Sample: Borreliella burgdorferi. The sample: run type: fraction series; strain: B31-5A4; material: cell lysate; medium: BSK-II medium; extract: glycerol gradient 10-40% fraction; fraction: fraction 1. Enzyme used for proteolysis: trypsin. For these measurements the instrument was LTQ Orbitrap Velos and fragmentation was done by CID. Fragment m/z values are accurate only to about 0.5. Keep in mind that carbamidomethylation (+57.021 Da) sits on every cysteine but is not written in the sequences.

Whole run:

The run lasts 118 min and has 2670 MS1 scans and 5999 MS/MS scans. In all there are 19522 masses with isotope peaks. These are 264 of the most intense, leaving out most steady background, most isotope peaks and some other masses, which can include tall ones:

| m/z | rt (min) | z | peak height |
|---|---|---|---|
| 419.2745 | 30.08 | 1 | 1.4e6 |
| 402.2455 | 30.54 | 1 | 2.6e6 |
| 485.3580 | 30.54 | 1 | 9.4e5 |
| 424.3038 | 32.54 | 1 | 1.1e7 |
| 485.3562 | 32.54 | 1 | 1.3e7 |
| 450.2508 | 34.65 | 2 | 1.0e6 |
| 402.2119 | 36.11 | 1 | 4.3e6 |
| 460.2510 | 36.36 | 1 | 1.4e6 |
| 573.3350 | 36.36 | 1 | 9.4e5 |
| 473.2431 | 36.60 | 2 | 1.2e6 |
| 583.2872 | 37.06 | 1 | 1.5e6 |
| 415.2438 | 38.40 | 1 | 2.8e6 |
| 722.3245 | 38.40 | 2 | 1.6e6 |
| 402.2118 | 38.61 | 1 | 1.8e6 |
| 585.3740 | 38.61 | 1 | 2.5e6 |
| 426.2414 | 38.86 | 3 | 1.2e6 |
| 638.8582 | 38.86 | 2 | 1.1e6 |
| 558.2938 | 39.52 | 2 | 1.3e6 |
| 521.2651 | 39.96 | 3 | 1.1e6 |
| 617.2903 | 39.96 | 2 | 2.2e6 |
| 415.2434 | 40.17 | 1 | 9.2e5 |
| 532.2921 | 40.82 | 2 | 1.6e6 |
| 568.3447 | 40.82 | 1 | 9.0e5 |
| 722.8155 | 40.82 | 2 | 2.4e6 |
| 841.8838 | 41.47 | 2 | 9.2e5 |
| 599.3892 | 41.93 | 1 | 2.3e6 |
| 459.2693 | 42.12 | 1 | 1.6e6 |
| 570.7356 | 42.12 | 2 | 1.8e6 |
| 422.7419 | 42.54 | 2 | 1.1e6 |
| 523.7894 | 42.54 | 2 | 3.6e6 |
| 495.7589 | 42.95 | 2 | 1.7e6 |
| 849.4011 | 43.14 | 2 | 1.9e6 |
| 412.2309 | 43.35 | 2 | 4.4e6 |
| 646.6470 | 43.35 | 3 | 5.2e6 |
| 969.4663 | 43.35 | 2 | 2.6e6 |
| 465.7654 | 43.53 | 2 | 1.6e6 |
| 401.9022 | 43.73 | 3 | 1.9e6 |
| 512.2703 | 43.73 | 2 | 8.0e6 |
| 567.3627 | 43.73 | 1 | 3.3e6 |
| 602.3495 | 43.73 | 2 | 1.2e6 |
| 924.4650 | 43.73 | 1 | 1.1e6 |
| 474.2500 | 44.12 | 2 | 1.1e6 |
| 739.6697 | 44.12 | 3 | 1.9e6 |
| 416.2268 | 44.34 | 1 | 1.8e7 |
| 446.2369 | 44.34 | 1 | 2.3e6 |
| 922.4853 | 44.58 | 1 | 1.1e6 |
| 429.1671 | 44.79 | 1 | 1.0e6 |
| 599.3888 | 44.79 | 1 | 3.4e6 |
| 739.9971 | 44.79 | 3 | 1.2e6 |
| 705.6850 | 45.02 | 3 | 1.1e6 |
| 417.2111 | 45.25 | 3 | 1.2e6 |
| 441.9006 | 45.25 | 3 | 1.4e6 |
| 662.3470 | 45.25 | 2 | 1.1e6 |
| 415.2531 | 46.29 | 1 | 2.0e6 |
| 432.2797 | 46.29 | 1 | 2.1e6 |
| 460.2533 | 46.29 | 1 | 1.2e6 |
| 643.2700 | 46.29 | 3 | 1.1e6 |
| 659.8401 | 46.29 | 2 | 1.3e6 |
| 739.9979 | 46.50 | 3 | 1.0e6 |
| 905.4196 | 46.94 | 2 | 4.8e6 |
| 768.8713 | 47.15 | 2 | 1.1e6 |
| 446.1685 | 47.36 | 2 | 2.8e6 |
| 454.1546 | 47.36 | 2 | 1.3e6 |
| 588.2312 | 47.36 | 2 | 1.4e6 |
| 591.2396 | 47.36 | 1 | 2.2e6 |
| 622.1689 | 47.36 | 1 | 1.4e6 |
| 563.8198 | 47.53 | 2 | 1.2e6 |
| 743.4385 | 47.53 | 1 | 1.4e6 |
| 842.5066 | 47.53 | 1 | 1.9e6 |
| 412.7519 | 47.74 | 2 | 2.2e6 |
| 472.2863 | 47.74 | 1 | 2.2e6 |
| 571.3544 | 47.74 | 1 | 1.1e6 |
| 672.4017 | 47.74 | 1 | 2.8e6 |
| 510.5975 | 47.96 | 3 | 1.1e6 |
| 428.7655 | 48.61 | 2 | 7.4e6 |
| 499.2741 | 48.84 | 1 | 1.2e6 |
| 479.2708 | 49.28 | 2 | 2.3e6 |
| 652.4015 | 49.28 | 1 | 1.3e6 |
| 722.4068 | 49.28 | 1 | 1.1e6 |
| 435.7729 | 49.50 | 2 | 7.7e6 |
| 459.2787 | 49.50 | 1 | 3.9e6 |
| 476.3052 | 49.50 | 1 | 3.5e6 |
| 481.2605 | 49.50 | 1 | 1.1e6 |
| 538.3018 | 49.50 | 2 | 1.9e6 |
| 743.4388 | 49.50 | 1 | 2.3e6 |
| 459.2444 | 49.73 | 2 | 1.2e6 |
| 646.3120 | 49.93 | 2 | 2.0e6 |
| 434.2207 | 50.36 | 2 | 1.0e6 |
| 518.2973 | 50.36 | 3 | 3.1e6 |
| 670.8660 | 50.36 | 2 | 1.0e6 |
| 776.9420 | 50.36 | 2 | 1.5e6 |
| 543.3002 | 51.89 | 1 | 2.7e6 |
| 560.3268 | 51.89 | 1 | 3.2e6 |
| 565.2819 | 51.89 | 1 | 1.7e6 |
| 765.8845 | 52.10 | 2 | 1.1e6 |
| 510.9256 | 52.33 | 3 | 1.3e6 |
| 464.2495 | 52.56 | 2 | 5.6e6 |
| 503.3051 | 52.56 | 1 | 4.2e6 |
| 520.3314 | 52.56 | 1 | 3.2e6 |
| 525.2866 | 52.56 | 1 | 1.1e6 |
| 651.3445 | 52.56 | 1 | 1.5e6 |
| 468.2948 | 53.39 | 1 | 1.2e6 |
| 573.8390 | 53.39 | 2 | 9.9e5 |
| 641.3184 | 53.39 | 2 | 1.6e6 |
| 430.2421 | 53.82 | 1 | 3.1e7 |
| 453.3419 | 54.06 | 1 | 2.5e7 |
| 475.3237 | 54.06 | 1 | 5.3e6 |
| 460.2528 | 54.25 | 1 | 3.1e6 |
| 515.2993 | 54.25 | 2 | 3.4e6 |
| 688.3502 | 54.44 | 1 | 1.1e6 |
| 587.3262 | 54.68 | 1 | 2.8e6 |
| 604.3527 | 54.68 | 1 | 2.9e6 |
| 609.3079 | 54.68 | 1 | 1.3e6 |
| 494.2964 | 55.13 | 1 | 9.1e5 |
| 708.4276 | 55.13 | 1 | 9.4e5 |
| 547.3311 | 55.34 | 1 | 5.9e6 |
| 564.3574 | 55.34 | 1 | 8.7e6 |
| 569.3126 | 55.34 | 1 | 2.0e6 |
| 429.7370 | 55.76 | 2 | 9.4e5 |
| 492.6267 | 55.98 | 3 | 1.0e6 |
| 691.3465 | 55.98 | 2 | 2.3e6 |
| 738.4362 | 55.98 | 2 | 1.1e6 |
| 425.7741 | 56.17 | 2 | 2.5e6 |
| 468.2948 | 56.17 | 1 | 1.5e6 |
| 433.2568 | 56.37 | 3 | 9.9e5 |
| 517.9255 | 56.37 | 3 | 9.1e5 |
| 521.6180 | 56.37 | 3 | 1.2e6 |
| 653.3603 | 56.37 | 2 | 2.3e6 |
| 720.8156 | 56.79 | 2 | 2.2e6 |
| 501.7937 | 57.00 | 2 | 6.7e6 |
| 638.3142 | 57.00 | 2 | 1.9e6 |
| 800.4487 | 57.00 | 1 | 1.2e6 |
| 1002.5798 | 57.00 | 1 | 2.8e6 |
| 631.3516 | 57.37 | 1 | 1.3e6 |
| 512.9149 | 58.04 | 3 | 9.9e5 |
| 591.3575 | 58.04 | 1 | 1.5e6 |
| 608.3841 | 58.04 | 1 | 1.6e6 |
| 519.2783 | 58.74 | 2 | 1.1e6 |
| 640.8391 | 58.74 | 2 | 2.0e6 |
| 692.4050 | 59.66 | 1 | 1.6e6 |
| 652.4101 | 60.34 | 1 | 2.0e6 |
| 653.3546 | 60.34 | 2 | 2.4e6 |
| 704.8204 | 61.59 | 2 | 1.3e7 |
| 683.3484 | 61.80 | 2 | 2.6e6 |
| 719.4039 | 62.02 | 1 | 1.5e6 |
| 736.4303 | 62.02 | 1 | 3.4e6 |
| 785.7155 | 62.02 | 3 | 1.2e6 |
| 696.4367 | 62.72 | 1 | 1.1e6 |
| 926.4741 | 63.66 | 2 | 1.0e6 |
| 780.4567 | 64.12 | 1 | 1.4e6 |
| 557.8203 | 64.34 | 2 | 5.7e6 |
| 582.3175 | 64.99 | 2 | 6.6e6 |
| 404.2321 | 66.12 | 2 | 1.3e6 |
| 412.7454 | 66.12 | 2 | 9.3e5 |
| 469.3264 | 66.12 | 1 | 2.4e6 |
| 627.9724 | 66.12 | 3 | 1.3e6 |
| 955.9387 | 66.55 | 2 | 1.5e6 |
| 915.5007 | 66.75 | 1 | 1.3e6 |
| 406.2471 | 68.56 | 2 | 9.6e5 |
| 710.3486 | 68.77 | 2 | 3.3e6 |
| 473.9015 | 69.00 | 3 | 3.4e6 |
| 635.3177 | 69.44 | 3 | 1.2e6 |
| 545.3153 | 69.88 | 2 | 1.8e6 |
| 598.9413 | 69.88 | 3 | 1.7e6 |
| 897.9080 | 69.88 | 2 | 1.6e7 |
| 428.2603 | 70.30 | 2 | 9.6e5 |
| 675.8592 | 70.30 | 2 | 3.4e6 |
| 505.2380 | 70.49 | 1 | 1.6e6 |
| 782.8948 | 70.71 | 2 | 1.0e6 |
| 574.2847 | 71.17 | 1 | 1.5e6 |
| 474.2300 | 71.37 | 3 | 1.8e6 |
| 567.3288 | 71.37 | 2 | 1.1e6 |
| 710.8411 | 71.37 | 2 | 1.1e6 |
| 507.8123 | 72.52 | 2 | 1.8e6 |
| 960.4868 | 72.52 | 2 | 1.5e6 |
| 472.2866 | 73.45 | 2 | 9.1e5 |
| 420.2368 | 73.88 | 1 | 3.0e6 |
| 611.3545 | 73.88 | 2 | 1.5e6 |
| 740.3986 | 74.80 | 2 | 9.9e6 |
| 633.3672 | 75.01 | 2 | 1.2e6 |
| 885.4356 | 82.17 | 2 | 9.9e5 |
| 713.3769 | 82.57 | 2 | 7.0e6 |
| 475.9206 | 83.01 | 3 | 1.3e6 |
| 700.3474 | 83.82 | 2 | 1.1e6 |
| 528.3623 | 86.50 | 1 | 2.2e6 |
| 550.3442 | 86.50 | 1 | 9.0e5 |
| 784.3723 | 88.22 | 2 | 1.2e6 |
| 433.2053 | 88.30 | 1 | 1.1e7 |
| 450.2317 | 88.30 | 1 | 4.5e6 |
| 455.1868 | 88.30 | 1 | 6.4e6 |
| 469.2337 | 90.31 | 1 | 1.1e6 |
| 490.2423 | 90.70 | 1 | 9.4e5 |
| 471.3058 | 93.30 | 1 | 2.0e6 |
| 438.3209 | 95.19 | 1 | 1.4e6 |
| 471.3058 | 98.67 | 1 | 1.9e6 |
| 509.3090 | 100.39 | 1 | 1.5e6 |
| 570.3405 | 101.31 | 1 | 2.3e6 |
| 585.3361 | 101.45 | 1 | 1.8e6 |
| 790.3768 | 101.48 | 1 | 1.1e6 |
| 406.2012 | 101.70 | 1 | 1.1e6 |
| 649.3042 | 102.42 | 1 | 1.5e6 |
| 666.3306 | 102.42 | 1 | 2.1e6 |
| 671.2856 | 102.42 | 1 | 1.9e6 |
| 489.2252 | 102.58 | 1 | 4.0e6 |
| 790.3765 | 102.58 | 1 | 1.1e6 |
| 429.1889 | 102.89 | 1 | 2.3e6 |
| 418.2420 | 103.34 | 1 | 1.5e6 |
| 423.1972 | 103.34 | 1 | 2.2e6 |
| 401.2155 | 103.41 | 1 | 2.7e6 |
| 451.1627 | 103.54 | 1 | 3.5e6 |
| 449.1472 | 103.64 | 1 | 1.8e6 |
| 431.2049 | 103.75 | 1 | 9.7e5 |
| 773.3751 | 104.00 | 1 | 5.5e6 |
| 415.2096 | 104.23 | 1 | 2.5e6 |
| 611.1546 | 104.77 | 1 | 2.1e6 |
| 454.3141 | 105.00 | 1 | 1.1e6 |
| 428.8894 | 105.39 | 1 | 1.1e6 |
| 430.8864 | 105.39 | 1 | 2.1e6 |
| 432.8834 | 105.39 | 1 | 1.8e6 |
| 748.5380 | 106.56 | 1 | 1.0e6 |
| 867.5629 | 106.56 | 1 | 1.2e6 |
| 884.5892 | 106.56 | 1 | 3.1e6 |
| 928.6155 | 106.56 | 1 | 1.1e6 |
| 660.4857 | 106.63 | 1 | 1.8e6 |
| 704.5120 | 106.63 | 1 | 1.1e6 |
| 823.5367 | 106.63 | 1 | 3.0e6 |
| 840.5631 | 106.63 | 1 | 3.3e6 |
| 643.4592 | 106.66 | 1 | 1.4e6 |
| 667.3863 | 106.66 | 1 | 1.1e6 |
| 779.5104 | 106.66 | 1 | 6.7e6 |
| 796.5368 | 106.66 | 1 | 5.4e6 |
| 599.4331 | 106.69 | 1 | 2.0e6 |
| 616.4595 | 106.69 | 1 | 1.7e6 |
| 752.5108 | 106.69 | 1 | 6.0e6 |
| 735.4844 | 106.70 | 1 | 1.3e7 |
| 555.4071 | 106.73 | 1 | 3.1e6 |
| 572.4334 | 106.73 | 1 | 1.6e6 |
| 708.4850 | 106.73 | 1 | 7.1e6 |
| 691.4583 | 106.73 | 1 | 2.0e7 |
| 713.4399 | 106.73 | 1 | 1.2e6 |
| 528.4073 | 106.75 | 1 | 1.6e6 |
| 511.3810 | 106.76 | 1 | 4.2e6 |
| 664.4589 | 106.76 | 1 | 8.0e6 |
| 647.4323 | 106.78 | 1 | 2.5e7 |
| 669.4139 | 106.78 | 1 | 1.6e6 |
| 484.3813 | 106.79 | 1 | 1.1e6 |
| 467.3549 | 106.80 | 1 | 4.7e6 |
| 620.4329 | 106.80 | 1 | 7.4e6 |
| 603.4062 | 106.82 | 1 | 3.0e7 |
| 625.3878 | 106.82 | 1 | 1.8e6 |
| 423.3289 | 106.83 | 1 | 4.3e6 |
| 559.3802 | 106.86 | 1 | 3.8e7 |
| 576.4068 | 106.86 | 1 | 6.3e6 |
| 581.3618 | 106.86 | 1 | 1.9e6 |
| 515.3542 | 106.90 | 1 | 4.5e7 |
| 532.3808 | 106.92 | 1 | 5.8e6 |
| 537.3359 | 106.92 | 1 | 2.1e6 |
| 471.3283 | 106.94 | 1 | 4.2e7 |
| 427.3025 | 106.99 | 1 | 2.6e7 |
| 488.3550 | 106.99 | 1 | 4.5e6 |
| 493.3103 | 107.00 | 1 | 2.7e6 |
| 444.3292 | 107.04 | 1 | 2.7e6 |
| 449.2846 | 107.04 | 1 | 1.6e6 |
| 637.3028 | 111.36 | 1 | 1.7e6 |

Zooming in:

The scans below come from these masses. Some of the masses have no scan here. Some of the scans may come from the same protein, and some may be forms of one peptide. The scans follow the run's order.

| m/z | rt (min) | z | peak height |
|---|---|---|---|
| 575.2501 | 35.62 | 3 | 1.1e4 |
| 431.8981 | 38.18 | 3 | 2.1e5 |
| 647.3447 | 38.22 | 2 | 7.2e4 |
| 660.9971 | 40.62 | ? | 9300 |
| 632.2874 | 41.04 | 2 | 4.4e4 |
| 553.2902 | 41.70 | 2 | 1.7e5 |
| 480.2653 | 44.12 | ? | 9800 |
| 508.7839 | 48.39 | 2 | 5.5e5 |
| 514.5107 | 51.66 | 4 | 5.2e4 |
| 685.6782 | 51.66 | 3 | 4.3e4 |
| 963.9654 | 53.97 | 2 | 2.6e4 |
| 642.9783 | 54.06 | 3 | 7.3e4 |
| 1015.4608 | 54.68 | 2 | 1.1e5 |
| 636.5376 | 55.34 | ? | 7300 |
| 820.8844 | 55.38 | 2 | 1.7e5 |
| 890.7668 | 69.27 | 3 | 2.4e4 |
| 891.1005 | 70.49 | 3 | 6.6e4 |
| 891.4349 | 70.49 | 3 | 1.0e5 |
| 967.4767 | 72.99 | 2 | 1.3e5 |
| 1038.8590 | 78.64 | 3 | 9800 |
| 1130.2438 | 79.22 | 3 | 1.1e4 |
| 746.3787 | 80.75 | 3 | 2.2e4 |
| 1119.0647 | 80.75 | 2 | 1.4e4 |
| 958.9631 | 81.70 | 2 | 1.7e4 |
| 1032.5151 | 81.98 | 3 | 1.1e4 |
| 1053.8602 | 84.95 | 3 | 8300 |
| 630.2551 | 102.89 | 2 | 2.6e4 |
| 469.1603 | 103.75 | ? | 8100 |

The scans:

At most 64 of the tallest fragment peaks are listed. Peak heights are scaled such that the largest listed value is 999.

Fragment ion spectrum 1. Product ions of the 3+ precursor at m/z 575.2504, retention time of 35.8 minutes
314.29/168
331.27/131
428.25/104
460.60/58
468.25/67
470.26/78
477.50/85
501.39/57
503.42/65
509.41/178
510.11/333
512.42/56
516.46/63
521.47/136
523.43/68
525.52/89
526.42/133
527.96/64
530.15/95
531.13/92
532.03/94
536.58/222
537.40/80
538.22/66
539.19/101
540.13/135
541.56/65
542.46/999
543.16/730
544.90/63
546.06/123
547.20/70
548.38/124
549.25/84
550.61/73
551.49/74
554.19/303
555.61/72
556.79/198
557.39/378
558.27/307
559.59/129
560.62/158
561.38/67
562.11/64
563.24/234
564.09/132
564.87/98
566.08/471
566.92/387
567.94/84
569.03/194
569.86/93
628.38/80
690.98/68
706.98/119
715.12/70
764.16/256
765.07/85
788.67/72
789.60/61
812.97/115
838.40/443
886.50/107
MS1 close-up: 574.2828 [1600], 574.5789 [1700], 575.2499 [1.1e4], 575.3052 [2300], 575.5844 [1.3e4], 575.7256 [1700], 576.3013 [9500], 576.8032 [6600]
Ion assignments: no ion series assigned
Candidate sequences: no confident match

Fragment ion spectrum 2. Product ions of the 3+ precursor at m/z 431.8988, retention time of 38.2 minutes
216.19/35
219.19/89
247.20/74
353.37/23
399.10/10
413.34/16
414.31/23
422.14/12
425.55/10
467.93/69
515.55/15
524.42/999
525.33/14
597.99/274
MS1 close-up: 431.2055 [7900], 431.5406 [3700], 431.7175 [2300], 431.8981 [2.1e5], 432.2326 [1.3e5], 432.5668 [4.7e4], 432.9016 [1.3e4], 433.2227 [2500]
Ion assignments: 219.19 = a2; 247.20 = b2; 353.37 = y7^2; 467.93 = y9^2; 524.42 = y10^2; 597.99 = y11^2
Candidate sequences:
- VFLNDTAGSNKK - highly likely
Protein: Outer surface protein B (ospB, P17739)

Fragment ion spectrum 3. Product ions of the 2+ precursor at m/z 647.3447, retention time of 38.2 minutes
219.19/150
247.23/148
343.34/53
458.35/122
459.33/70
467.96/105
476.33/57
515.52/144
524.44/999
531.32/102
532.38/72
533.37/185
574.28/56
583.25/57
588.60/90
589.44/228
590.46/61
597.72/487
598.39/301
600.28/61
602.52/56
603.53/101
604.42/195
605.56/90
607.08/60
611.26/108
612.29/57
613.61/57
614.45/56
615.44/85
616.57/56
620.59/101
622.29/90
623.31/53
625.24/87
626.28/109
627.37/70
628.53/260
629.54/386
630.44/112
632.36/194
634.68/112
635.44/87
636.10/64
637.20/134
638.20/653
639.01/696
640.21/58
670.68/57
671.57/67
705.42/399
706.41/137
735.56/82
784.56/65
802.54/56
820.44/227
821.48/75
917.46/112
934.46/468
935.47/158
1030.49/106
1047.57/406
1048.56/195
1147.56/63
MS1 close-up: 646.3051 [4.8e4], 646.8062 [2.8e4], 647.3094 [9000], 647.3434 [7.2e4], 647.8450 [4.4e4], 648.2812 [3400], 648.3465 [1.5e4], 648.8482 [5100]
The same neutral mass as scan 2, at another charge and at about the same time. Shared peaks include scan 2's b2, y9^2, y10^2 and y11^2.
Ion assignments: 219.19 = a2; 247.23 = b2; 458.35 = y4-H2O; 467.96 = y9^2; 476.33 = y4; 524.44 = y10^2; 533.37 = y5; 589.44 = b5; 590.46 = b5 M+1; 597.72 = y11^2; 604.42 = y6; 605.56 = y6 M+1; 638.20 = precursor-H2O^2; 705.42 = y7; 706.41 = y7 M+1; 802.54 = y8-H2O; 820.44 = y8; 821.48 = y8 M+1; 917.46 = y9-NH3; 934.46 = y9; 935.47 = y9 M+1; 1047.57 = y10; 1048.56 = y10 M+1; 1147.56 = b11
Candidate sequences:
- VFLNDTAGSNKK - almost certain
Protein: Outer surface protein B (ospB, P17739)

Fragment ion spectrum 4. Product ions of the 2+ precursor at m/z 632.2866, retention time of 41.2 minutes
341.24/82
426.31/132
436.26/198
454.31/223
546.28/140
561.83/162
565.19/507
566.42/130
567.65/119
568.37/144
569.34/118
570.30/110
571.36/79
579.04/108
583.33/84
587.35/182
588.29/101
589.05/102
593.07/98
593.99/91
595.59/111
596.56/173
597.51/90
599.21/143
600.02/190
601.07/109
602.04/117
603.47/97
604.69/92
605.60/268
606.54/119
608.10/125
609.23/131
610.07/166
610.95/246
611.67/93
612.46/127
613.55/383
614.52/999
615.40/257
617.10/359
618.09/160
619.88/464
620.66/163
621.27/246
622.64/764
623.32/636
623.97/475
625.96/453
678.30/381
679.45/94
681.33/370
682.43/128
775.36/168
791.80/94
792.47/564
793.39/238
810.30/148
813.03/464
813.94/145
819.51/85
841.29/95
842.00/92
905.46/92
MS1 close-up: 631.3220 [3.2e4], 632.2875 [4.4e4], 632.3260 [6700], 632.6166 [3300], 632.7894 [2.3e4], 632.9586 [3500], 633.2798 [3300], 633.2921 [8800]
Ion assignments: 341.24 = b3-H2O; 436.26 = y4; 454.31 = b4-H2O; 565.19 = y5; 623.32 = precursor-H2O^2; 678.30 = y6; 679.45 = y6 M+1; 681.33 = b6-H2O; 682.43 = b6-H2O M+1; 792.47 = y7; 793.39 = y7 M+1; 810.30 = b7-H2O; 905.46 = y8
Candidate sequences:
- ENDLNLEDSSK - almost certain
Protein: Outer surface protein B (ospB, P17739)

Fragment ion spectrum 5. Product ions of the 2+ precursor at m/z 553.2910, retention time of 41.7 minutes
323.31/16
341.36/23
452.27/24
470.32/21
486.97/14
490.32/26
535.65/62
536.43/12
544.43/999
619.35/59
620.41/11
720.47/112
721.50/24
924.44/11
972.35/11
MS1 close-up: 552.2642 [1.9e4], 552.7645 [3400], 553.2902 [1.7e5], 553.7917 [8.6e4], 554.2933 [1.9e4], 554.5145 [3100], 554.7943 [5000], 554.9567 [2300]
Ion assignments: 470.32 = b5-NH3; 490.32 = y4; 544.43 = precursor-H2O^2; 619.35 = y5; 620.41 = y5 M+1; 720.47 = y6; 721.50 = y6 M+1
Candidate sequences:
- QGSITEETLK - highly likely
Protein: Outer surface protein B (ospB, P17739)

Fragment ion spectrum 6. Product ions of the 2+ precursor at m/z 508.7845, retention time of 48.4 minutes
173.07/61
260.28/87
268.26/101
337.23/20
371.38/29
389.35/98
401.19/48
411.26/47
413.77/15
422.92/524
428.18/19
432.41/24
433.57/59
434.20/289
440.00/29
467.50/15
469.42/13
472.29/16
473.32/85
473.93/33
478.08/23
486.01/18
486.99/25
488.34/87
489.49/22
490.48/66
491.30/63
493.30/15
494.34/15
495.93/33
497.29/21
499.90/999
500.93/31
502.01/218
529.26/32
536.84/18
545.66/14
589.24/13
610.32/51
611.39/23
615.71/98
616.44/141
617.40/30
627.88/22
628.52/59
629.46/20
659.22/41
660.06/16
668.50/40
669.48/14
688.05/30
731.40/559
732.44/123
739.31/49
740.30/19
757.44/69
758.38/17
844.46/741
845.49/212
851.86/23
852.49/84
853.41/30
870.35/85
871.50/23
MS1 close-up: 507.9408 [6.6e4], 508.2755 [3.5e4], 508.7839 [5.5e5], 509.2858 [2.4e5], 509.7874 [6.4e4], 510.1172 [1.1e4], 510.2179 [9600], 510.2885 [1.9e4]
Ion assignments: 173.07 = b2; 260.28 = y2; 268.26 = b3-H2O; 371.38 = y3-H2O; 389.35 = y3; 401.19 = b4; 422.92 = y7^2; 473.32 = y8^2; 488.34 = y4; 489.49 = y4 M+1; 499.90 = precursor-H2O^2; 529.26 = b5; 610.32 = b6-H2O; 616.44 = y5; 617.40 = y5 M+1; 628.52 = b6; 629.46 = b6 M+1; 731.40 = y6; 732.44 = y6 M+1; 739.31 = b7-H2O; 757.44 = b7; 758.38 = b7 M+1; 844.46 = y7; 845.49 = y7 M+1; 852.49 = b8-H2O; 870.35 = b8; 871.50 = b8 M+1
Candidate sequences:
- ATIDQVELK - almost certain
Protein: Outer surface protein B (ospB, P17739)

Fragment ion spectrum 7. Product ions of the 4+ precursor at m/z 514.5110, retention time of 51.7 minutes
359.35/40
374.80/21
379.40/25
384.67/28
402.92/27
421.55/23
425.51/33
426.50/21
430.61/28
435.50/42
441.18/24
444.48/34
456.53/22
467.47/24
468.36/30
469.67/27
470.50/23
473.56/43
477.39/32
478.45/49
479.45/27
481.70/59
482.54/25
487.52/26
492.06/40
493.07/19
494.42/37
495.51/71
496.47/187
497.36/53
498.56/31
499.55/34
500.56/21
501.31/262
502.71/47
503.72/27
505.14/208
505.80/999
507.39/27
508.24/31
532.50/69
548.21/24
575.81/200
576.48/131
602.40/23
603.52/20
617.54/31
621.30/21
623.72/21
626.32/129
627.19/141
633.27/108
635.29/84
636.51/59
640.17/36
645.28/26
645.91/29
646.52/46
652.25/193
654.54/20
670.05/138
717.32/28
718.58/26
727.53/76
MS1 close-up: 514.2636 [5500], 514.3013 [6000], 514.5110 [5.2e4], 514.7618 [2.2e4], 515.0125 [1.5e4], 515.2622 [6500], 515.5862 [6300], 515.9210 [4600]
Ion assignments: 548.21 = y5; 575.81 = y11^2; 626.32 = y12^2; 633.27 = y17^3; 635.29 = y6; 652.25 = y18^3; 670.05 = y13^2; 717.32 = b6
Candidate sequences:
- TGKWEDSTSTLTISADSKK - almost certain
Protein: Outer surface protein B (ospB, P17739)

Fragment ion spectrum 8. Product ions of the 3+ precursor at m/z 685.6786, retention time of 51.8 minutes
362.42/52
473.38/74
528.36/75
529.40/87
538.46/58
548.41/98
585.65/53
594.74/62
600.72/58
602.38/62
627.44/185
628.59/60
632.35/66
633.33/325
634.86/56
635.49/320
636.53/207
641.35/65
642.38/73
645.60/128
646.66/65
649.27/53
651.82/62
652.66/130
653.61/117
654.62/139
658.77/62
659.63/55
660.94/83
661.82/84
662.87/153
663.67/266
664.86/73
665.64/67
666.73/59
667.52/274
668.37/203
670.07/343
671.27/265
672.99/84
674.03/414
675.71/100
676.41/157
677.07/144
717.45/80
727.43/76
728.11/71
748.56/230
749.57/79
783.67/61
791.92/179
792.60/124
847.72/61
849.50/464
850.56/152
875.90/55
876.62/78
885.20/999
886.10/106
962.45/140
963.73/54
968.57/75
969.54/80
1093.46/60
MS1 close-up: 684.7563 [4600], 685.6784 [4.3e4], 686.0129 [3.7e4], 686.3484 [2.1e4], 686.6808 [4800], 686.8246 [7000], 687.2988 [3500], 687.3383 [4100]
Same neutral mass as scan 7, in a different charge state and at about the same time. The peaks in common include that scan's b6, y5, y6, y13^2 and y17^3.
Ion assignments: 362.42 = y3; 473.38 = b4; 548.41 = y5; 602.38 = b5; 633.33 = y17^3; 635.49 = y6; 645.60 = b12-H2O^2; 654.62 = b12^2; 660.94 = y13-H2O^2; 670.07 = y13^2; 717.45 = b6; 727.43 = y14^2; 748.56 = y7; 749.57 = y7 M+1; 791.92 = y15^2; 847.72 = b16^2; 849.50 = y8; 850.56 = y8 M+1; 885.20 = y16^2; 962.45 = y9; 1093.46 = b10
Candidate sequences:
- TGKWEDSTSTLTISADSKK - almost certain
Protein: Outer surface protein B (ospB, P17739)

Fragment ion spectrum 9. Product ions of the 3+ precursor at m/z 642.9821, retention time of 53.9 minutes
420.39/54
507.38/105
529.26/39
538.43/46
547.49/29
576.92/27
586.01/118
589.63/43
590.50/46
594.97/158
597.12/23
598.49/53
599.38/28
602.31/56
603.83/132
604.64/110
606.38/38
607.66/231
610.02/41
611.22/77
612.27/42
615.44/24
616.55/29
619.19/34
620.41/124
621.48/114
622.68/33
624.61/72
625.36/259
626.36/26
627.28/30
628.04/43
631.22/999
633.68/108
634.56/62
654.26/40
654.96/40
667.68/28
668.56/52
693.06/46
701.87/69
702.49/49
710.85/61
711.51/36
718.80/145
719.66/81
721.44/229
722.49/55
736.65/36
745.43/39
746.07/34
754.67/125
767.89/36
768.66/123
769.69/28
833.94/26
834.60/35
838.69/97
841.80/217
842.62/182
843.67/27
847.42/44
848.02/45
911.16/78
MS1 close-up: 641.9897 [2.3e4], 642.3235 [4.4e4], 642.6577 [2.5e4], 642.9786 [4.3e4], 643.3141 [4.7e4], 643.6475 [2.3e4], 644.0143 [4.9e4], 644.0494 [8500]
Relative to scan 8, the neutral mass is about 128.09 Da lighter. Shifted by that mass: scan 8's y5 to 420.39 (y4 here), y6 to 507.38 (y5 here), y7 to 620.41 (y6 here), y8 to 721.44 (y7 here), y9 to 834.60 (y8 here).
Ion assignments: 420.39 = y4; 507.38 = y5; 594.97 = b11-H2O^2; 603.83 = b11^2; 620.41 = y6; 721.44 = y7; 722.49 = y7 M+1; 754.67 = b14^2; 834.60 = y8; 838.69 = b16-H2O^2
Candidate sequences:
- TGKWEDSTSTLTISADSK - highly likely
Protein: Outer surface protein B (ospB, P17739)

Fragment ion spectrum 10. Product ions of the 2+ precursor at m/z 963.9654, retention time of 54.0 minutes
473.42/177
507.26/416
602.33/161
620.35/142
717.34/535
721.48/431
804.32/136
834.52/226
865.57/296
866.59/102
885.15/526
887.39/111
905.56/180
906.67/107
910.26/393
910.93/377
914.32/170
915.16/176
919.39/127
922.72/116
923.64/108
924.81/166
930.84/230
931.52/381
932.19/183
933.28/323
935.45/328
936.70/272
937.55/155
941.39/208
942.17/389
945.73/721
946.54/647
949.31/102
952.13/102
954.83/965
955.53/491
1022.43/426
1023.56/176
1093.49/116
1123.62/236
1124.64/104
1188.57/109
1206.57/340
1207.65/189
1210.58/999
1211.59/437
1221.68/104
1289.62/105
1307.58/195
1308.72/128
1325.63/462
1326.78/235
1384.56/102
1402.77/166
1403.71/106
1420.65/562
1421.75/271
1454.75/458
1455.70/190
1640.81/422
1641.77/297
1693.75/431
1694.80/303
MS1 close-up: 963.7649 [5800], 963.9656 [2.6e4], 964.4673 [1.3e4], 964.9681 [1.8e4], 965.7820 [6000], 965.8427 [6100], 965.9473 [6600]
The same neutral mass as scan 9, at another charge and at about the same time. The peaks in common include that scan's y5, y6, y7 and y8.
Ion assignments: 507.26 = y5; 602.33 = b5; 620.35 = y6; 717.34 = b6; 721.48 = y7; 804.32 = b7; 834.52 = y8; 885.15 = y16^2; 887.39 = b8-H2O; 935.45 = y9; 954.83 = precursor-H2O^2; 1022.43 = y10; 1023.56 = y10 M+1; 1093.49 = b10; 1123.62 = y11; 1124.64 = y11 M+1; 1188.57 = b11-H2O; 1206.57 = b11; 1207.65 = b11 M+1; 1210.58 = y12; 1211.59 = y12 M+1; 1289.62 = b12-H2O; 1307.58 = b12; 1308.72 = b12 M+1; 1325.63 = y13; 1326.78 = y13 M+1; 1402.77 = b13-H2O; 1420.65 = b13; 1421.75 = b13 M+1; 1454.75 = y14; 1455.70 = y14 M+1; 1640.81 = y15; 1641.77 = y15 M+1; 1693.75 = b16; 1694.80 = b16 M+1
Candidate sequences:
- TGKWEDSTSTLTISADSK - almost certain
Protein: Outer surface protein B (ospB, P17739)

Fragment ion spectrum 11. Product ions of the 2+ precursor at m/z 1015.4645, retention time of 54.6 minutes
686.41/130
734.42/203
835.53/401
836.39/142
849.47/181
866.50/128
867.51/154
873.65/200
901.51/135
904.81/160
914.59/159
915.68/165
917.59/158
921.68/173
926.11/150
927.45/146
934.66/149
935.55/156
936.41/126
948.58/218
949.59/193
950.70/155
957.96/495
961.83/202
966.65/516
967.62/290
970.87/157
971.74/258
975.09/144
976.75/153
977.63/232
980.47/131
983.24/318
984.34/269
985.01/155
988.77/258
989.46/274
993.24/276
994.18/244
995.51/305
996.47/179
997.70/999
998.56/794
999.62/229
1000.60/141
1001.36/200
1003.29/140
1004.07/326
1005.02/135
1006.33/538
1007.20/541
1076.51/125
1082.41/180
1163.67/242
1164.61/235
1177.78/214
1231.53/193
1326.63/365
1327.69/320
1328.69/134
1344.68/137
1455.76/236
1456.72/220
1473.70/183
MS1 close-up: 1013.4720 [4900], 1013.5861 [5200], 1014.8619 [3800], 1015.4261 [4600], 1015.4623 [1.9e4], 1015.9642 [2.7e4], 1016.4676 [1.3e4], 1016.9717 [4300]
Ion assignments: 686.41 = b7-H2O; 734.42 = y7; 835.53 = y8; 836.39 = y8 M+1; 849.47 = b8-H2O; 867.51 = b8; 914.59 = y17^2; 948.58 = y9; 1006.33 = precursor-H2O^2; 1076.51 = y10; 1082.41 = b10; 1163.67 = y11; 1326.63 = y12; 1327.69 = y12 M+1; 1455.76 = y13; 1456.72 = y13 M+1
Candidate sequences:
- SN[Deamidated]GTTLEYSQITN[Deamidated]ADNATK - about even
- SN[Deamidated]GTTLEYSQITNADN[Deamidated]ATK - about even
The fragments leave the site open.
Protein: a variant or close relative of Outer surface protein B (ospB, P17739)

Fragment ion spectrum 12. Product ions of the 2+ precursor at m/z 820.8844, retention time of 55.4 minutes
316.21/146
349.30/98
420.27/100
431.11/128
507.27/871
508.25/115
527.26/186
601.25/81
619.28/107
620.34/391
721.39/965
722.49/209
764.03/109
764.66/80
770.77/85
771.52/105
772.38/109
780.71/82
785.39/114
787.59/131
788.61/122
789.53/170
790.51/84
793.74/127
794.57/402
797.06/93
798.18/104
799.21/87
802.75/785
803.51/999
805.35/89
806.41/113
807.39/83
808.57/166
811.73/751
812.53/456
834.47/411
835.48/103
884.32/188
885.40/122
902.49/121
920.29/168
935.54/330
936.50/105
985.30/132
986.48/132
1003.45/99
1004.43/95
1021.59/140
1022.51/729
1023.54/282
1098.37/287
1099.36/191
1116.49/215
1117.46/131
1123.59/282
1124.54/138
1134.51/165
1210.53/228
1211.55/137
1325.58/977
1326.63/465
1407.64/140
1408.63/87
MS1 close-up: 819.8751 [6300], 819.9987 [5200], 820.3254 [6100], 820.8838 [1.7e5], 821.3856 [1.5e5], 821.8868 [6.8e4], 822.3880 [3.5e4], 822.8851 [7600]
Against scan 10, this peptide measures about 286.16 Da lighter. Recurring here: that scan's y6, y7, y8, y9, y10, y11, y12 and y13. Moved by the same mass: scan 10's b5 to 316.21 (b2 here), b6 to 431.11 (b3 here), b11 to 920.29 (b8 here), b12 to 1021.59 (b9 here), b13 to 1134.51 (b10 here).
Ion assignments: 316.21 = b2; 349.30 = y3; 420.27 = y4; 431.11 = b3; 507.27 = y5; 508.25 = y5 M+1; 601.25 = b5-H2O; 619.28 = b5; 620.34 = y6; 721.39 = y7; 722.49 = y7 M+1; 811.73 = precursor-H2O^2; 834.47 = y8; 835.48 = y8 M+1; 902.49 = b8-H2O; 920.29 = b8; 935.54 = y9; 936.50 = y9 M+1; 1003.45 = b9-H2O; 1021.59 = b9; 1022.51 = y10; 1023.54 = y10 M+1; 1116.49 = b10-H2O; 1117.46 = b10-H2O M+1; 1123.59 = y11; 1124.54 = y11 M+1; 1134.51 = b10; 1210.53 = y12; 1211.55 = y12 M+1; 1325.58 = y13; 1326.63 = y13 M+1; 1407.64 = b13; 1408.63 = b13 M+1
Candidate sequences:
- WEDSTSTLTISADSK - almost certain
Protein: Outer surface protein B (ospB, P17739)

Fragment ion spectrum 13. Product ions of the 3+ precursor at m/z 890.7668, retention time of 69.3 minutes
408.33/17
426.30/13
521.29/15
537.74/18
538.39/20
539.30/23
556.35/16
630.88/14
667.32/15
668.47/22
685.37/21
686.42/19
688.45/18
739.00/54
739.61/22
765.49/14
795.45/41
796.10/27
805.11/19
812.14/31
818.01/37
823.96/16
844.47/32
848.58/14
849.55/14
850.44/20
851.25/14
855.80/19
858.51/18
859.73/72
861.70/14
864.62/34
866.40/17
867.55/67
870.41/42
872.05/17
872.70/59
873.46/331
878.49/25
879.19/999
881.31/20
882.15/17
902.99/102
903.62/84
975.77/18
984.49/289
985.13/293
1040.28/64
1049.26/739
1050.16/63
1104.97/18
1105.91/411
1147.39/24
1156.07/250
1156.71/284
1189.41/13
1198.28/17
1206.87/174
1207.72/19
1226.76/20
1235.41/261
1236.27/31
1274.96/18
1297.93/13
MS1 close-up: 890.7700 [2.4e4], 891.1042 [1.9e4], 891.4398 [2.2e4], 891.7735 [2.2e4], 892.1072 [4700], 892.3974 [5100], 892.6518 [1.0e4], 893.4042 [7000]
Ion assignments: 685.37 = b7-H2O; 739.00 = y14^2; 795.45 = y15^2; 850.44 = y16-H2O^2; 859.73 = y16^2; 902.99 = y17^2; 984.49 = y18^2; 1049.26 = y19^2; 1105.91 = y20^2; 1206.87 = y22^2; 1235.41 = y23^2
Candidate sequences:
- SNGTTLEYSQITDADNATKAVETLK - highly likely
Protein: Outer surface protein B (ospB, P17739)

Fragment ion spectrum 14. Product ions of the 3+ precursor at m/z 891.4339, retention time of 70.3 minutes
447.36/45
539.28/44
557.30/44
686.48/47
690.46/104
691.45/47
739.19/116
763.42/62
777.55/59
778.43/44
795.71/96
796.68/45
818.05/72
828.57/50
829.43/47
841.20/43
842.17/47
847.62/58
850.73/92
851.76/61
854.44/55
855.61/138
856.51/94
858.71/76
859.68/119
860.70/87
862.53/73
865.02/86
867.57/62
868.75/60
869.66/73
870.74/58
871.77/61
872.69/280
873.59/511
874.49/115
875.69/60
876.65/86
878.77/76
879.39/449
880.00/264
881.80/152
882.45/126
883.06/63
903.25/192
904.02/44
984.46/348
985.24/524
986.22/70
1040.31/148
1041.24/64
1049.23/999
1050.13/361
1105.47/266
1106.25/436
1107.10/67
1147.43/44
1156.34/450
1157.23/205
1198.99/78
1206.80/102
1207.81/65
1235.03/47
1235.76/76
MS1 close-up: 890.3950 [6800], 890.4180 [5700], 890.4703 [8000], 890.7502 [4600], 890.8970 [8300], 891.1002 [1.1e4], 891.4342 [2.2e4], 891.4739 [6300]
Ion assignments: 557.30 = b6-H2O; 739.19 = y14^2; 795.71 = y15^2; 859.68 = y16^2; 867.57 = b8; 903.25 = y17^2; 984.46 = y18^2; 1049.23 = y19^2; 1105.47 = y20^2; 1156.34 = y21^2 or b22^2; 1206.80 = y22^2 or b23^2; 1235.03 = y23^2
Candidate sequences:
- SN[Deamidated]GTTLEYSQITDADNATKAVETLK selected as M+1 - highly likely
Protein: Outer surface protein B (ospB, P17739)

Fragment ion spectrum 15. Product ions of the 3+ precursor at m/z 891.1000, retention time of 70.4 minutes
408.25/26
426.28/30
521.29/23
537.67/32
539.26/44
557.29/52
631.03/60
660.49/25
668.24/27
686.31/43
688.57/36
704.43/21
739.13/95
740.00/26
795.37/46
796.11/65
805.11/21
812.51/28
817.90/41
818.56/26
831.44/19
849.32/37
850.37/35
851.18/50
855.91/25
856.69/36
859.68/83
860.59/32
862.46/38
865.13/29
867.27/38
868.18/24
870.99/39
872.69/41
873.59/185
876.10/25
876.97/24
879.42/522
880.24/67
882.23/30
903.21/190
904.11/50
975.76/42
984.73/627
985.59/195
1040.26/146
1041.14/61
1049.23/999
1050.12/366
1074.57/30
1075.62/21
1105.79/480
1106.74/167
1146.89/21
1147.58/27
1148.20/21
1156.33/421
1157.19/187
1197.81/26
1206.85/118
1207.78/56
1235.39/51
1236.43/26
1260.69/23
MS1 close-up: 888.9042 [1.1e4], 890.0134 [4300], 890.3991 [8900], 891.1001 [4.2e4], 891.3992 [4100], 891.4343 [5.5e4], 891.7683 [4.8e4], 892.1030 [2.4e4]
Ion assignments: 557.29 = b6-H2O; 631.03 = y12^2; 660.49 = y6; 686.31 = b7-H2O; 688.57 = y13^2; 704.43 = b7; 739.13 = y14^2; 795.37 = y15^2; 849.32 = b8-H2O; 859.68 = y16^2; 867.27 = b8; 868.18 = b8 M+1; 903.21 = y17^2; 984.73 = y18^2; 1040.26 = y19-H2O^2; 1049.23 = y19^2; 1074.57 = y10; 1075.62 = y10 M+1; 1105.79 = y20^2; 1156.33 = y21^2 or b22^2; 1206.85 = y22^2 or b23^2; 1260.69 = y12
Candidate sequences:
- SN[Deamidated]GTTLEYSQITN[Deamidated]ADNATKAVETLK - highly likely
Protein: a variant or close relative of Outer surface protein B (ospB, P17739)

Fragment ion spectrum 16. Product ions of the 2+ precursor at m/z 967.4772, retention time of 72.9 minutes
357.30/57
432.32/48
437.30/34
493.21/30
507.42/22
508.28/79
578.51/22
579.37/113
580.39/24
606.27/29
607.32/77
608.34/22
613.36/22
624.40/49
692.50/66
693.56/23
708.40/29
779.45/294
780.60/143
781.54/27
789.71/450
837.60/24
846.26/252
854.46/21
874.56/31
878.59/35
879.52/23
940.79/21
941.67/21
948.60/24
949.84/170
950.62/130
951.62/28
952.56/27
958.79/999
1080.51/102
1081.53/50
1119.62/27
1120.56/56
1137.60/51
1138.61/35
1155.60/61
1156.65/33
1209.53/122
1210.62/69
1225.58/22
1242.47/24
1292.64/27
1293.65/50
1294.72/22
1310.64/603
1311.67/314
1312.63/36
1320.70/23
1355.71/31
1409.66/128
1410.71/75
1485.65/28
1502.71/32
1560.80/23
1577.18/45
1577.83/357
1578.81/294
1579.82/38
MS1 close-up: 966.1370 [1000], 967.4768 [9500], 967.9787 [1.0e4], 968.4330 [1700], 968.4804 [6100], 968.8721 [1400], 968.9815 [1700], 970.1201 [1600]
Ion assignments: 357.30 = b3; 432.32 = y4; 437.30 = b4-NH3; 507.42 = b5-H2O; 508.28 = b5-NH3; 579.37 = y5; 580.39 = y5 M+1; 606.27 = b6-H2O; 607.32 = b6-NH3; 608.34 = b6-NH3 M+1; 624.40 = b6; 692.50 = y6; 693.56 = y6 M+1; 708.40 = b7-NH3; 779.45 = y7; 780.60 = y7 M+1; 789.71 = y15^2; 846.26 = y16^2; 854.46 = b8; 878.59 = y8; 879.52 = y8 M+1; 948.60 = y9-NH3; 958.79 = precursor-H2O^2; 1080.51 = y10; 1081.53 = y10 M+1; 1137.60 = b11-H2O; 1155.60 = b11; 1156.65 = b11 M+1; 1209.53 = y11; 1210.62 = y11 M+1; 1225.58 = b12-NH3; 1242.47 = b12; 1292.64 = y12-H2O; 1293.65 = y12-NH3; 1294.72 = y12-NH3 M+1; 1310.64 = y12; 1311.67 = y12 M+1; 1355.71 = b13; 1409.66 = y13; 1410.71 = y13 M+1; 1485.65 = b14-NH3; 1502.71 = b14; 1560.80 = y15-NH3; 1577.83 = y15; 1578.81 = y15 M+1
Candidate sequences:
- QDLPAVTEDSVSLFNGNK - almost certain
Protein: Outer surface protein B (ospB, P17739)

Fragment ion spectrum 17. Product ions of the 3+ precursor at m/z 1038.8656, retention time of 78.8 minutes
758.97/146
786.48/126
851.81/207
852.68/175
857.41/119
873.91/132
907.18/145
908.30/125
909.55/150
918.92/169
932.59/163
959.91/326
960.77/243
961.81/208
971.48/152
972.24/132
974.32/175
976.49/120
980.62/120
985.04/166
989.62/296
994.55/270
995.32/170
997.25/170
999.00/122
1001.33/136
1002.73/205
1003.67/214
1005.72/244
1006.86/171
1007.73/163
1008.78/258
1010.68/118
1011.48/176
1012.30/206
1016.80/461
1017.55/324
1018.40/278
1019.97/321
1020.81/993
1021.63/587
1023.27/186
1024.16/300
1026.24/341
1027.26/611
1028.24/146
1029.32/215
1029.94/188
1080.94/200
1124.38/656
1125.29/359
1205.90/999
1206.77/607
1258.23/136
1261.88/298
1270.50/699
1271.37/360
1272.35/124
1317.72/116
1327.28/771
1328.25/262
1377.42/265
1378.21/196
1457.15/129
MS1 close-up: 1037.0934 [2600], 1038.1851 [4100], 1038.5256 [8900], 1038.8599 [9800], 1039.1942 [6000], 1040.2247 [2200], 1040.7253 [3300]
Ion assignments: 758.97 = y14^2; 786.48 = y7-NH3; 909.55 = y17^2; 932.59 = y8; 959.91 = y18^2; 1016.80 = y19^2; 1080.94 = y20^2; 1124.38 = y21^2; 1205.90 = y22^2 or b23^2; 1270.50 = y23^2; 1377.42 = y25^2
Candidate sequences:
- SNGTTLEYSQITDADNATKAVETLKNSIK selected as M+2 - about even
- SN[Deamidated]GTTLEYSQITDADNATKAVETLKNSIK selected as M+1 - less likely
- SNGTTLEYSQ[Deamidated]ITDADNATKAVETLKNSIK selected as M+1 - less likely
Either deamidation, or the instrument picked a heavier isotope.
Protein: Outer surface protein B (ospB, P17739)

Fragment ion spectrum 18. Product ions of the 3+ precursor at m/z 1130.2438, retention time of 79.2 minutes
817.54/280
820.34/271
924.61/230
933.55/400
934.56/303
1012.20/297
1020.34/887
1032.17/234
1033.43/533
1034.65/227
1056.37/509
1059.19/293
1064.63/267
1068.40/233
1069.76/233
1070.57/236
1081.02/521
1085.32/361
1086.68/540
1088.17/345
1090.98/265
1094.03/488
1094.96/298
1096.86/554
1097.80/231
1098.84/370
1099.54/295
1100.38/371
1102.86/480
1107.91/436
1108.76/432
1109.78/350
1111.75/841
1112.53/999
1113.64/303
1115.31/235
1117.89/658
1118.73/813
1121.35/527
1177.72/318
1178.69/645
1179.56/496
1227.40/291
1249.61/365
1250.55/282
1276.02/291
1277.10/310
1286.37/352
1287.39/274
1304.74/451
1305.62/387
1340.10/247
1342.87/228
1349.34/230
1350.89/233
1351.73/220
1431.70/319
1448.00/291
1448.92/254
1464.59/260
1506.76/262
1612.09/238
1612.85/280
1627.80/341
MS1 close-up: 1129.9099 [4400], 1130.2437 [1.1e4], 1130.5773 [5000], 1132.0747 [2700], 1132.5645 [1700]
Ion assignments: 817.54 = b7; 820.34 = y8; 933.55 = y9; 934.56 = y9 M+1; 1020.34 = y10; 1033.43 = b9; 1098.84 = y21^2; 1121.35 = y11; 1178.69 = y12; 1179.56 = y12 M+1; 1249.61 = y13; 1250.55 = y13 M+1; 1286.37 = y25^2; 1304.74 = b12; 1305.62 = b12 M+1; 1342.87 = y26^2; 1349.34 = b25^2; 1350.89 = y14; 1351.73 = y14 M+1; 1464.59 = y15; 1627.80 = y16
Candidate sequences:
- TKDLVFLTDGTITVQQYNTAGTSLEGSASEIK selected as M+1 - more likely than not
- TKDLVFLTDGTITVQ[Deamidated]QYNTAGTSLEGSASEIK - less likely
- TKDLVFLTDGTITVQQ[Deamidated]YNTAGTSLEGSASEIK - less likely
Protein: Outer surface protein B (ospB, P17739)

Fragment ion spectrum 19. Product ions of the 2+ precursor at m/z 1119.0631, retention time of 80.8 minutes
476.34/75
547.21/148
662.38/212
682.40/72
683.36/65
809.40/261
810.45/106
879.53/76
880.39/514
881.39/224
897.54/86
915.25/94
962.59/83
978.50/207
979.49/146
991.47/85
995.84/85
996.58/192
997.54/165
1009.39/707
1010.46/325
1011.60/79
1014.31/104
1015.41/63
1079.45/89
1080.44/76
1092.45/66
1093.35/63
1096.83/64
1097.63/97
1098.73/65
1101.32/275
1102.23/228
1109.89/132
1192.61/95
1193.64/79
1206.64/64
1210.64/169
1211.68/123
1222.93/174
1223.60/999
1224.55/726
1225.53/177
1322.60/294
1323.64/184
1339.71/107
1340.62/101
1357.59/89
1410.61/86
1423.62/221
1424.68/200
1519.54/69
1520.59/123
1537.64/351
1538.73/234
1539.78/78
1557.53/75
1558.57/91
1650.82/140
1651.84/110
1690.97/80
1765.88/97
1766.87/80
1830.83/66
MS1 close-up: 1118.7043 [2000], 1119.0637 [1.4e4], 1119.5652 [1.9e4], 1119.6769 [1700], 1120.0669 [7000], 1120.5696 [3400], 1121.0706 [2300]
Ion assignments: 476.34 = y4; 547.21 = y5; 682.40 = b7-H2O; 809.40 = y7; 810.45 = y7 M+1; 880.39 = y8; 881.39 = y8 M+1; 897.54 = b9-H2O; 962.59 = y18^2; 991.47 = y9-H2O; 996.58 = b10-H2O; 1009.39 = y9; 1010.46 = y9 M+1; 1097.63 = b11-H2O; 1098.73 = b11-H2O M+1; 1109.89 = precursor-H2O^2; 1206.64 = y11-NH3; 1210.64 = b12-H2O; 1211.68 = b12-H2O M+1; 1223.60 = y11; 1224.55 = y11 M+1; 1322.60 = y12; 1323.64 = y12 M+1; 1339.71 = b13-H2O; 1357.59 = b13; 1423.62 = y13; 1424.68 = y13 M+1; 1520.59 = y14-NH3; 1537.64 = y14; 1538.73 = y14 M+1; 1650.82 = y15; 1651.84 = y15 M+1; 1765.88 = y16; 1766.87 = y16 M+1; 1830.83 = b18-H2O
Candidate sequences:
- LTVSADLNTVTLEAFDASNQK - almost certain
Protein: Outer surface protein B (ospB, P17739)

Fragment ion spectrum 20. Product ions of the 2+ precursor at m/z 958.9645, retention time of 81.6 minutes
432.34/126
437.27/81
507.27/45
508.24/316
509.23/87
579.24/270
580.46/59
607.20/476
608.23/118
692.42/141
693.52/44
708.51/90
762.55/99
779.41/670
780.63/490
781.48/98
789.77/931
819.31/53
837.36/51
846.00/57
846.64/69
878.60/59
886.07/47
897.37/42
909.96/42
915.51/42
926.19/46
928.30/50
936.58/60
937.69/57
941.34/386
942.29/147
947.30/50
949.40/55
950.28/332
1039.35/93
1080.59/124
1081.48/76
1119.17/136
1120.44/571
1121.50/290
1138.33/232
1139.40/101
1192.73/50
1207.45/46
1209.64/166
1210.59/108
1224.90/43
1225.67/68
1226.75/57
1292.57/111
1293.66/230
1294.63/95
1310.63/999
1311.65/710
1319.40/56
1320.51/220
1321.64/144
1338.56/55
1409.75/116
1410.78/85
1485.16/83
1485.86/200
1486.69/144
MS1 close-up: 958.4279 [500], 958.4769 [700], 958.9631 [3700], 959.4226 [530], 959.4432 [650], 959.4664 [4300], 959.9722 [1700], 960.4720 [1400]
Relative to scan 16, this peptide measures about 17.03 Da lighter. Shared peaks include that scan's y7, y8, y10, y11, y12, y13, y15^2 and y16^2. Shifted by that mass: that scan's b6 to 607.20, b8 to 837.36, b11 to 1138.33, b12 to 1225.67, b13 to 1338.56.
Ion assignments: 432.34 = y4; 437.27 = b4; 508.24 = b5; 509.23 = b5 M+1; 579.24 = y5; 607.20 = b6; 608.23 = b6 M+1; 692.42 = y6; 693.52 = y6 M+1; 708.51 = b7; 779.41 = y7; 789.77 = y15^2; 819.31 = b8-H2O; 837.36 = b8; 846.00 = y16^2; 878.60 = y8; 950.28 = precursor-H2O^2; 1039.35 = b10; 1080.59 = y10; 1081.48 = y10 M+1; 1120.44 = b11-H2O; 1138.33 = b11; 1139.40 = b11 M+1; 1207.45 = b12-H2O; 1209.64 = y11; 1210.59 = y11 M+1; 1225.67 = b12; 1226.75 = b12 M+1; 1292.57 = y12-H2O; 1293.66 = y12-NH3; 1294.63 = y12-NH3 M+1; 1310.63 = y12; 1311.65 = y12 M+1; 1320.51 = b13-H2O; 1338.56 = b13; 1409.75 = y13; 1410.78 = y13 M+1; 1485.86 = b14; 1486.69 = b14 M+1
Candidate sequences:
- [Gln->pyro-Glu]-QDLPAVTEDSVSLFNGNK - almost certain
Protein: Outer surface protein B (ospB, P17739)

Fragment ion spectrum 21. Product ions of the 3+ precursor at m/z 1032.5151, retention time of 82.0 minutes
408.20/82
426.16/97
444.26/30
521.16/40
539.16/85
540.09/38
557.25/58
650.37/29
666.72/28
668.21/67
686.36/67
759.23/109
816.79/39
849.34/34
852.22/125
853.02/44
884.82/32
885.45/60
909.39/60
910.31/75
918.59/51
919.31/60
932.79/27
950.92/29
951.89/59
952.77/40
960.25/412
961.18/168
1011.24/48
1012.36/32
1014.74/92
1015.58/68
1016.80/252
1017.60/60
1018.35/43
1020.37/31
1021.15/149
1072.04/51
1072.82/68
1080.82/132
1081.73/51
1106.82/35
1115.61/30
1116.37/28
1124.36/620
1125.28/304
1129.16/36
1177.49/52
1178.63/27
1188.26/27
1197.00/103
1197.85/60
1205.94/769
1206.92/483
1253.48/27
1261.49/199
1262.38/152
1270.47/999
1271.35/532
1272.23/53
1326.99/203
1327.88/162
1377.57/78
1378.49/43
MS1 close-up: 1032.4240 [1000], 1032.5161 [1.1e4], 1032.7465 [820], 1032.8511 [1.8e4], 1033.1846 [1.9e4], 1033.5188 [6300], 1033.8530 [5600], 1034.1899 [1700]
Ion assignments: 426.16 = b5-H2O; 557.25 = b6; 668.21 = b7-H2O; 686.36 = b7; 759.23 = y14^2; 849.34 = b8; 852.22 = y16^2; 909.39 = y17^2; 960.25 = y18^2; 1016.80 = y19^2; 1080.82 = y20^2; 1124.36 = y21^2; 1177.49 = b11; 1178.63 = b11 M+1; 1205.94 = y22^2; 1261.49 = b12-NH3 or y23-H2O^2; 1270.47 = y23^2; 1326.99 = y24^2
Candidate sequences:
- SN[Ammonia-loss]GTTLEYSQITDADNATKAVETLKNSIK - more likely than not
Protein: Outer surface protein B (ospB, P17739), if the peptide is right

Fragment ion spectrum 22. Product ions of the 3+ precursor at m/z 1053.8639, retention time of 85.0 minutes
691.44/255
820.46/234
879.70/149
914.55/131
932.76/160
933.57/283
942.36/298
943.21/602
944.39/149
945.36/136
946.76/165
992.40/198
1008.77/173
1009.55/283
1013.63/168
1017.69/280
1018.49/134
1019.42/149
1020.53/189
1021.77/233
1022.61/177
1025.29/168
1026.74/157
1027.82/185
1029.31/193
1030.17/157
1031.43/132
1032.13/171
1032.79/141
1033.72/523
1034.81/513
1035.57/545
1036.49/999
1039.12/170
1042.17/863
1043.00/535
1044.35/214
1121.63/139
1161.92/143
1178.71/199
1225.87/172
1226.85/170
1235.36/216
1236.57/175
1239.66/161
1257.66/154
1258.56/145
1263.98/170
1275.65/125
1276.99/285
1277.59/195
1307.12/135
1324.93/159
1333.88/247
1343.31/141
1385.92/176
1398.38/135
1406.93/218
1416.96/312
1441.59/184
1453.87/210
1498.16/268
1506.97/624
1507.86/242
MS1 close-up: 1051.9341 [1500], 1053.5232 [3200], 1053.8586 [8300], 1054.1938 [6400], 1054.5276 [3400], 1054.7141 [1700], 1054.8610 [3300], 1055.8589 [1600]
Ion assignments: 691.44 = y7; 820.46 = y8; 933.57 = y9; 943.21 = y18^2; 1020.53 = y10; 1121.63 = y11; 1178.71 = y12 or y23^2; 1235.36 = b23^2; 1257.66 = b12-H2O; 1258.56 = b12-H2O M+1; 1263.98 = b24^2; 1275.65 = b12; 1307.12 = b25^2; 1416.96 = y27^2; 1506.97 = b29^2
Candidate sequences:
- DLVFLTDGTITVQQYN[Deamidated]TAGTSLEGSASEIK - less likely
- DLVFLTDGTITVQQYNTAGTSLEGSASEIK selected as M+1 - less likely
- DLVFLTDGTITVQQ[Deamidated]YNTAGTSLEGSASEIK - less likely
- DLVFLTDGTITVQ[Deamidated]QYNTAGTSLEGSASEIK - less likely
Protein: Outer surface protein B (ospB, P17739)

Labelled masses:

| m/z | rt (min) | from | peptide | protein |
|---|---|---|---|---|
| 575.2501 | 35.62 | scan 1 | no label | - |
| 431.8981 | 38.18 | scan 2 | VFLNDTAGSNKK | ospB |
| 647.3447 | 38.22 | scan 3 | VFLNDTAGSNKK | ospB |
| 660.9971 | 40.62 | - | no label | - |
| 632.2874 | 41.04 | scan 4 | ENDLNLEDSSK | ospB |
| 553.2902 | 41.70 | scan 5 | QGSITEETLK | ospB |
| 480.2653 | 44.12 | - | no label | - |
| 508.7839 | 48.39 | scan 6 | ATIDQVELK | ospB |
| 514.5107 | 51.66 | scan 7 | TGKWEDSTSTLTISADSKK | ospB |
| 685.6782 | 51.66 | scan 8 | TGKWEDSTSTLTISADSKK | ospB |
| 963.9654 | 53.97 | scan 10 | TGKWEDSTSTLTISADSK | ospB |
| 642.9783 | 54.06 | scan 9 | TGKWEDSTSTLTISADSK | ospB |
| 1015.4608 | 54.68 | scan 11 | SN[Deamidated]GTTLEYSQITN[Deamidated]ADNATK (site uncertain) | a variant or close relative of ospB |
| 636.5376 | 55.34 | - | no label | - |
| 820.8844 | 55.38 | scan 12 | WEDSTSTLTISADSK | ospB |
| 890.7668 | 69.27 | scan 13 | SNGTTLEYSQITDADNATKAVETLK | ospB |
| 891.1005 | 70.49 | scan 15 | SN[Deamidated]GTTLEYSQITN[Deamidated]ADNATKAVETLK | a variant or close relative of ospB |
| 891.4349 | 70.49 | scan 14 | SN[Deamidated]GTTLEYSQITDADNATKAVETLK selected as M+1 | ospB |
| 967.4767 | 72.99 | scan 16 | QDLPAVTEDSVSLFNGNK | ospB |
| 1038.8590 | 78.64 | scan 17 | SNGTTLEYSQITDADNATKAVETLKNSIK selected as M+2 (uncertain) | ospB |
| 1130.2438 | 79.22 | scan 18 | TKDLVFLTDGTITVQQYNTAGTSLEGSASEIK selected as M+1 (modification uncertain) | ospB |
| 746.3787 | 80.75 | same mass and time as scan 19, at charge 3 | LTVSADLNTVTLEAFDASNQK | ospB |
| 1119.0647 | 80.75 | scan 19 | LTVSADLNTVTLEAFDASNQK | ospB |
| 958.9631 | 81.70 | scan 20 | [Gln->pyro-Glu]-QDLPAVTEDSVSLFNGNK | ospB |
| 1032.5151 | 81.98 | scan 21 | SN[Ammonia-loss]GTTLEYSQITDADNATKAVETLKNSIK (uncertain) | ospB, if the peptide is right |
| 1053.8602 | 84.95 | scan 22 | DLVFLTDGTITVQQYN[Deamidated]TAGTSLEGSASEIK (modification uncertain) | ospB |
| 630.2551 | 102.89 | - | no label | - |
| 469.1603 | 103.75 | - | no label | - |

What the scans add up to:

- Scans 2, 3, 4, 5, 6, 7, 8, 9, 10, 11, 12, 13, 14, 15, 16, 17, 18, 19, 20 and 22: 15 peptides of Outer surface protein B (ospB, P17739) or of its close relatives. Scan 21 may belong here too.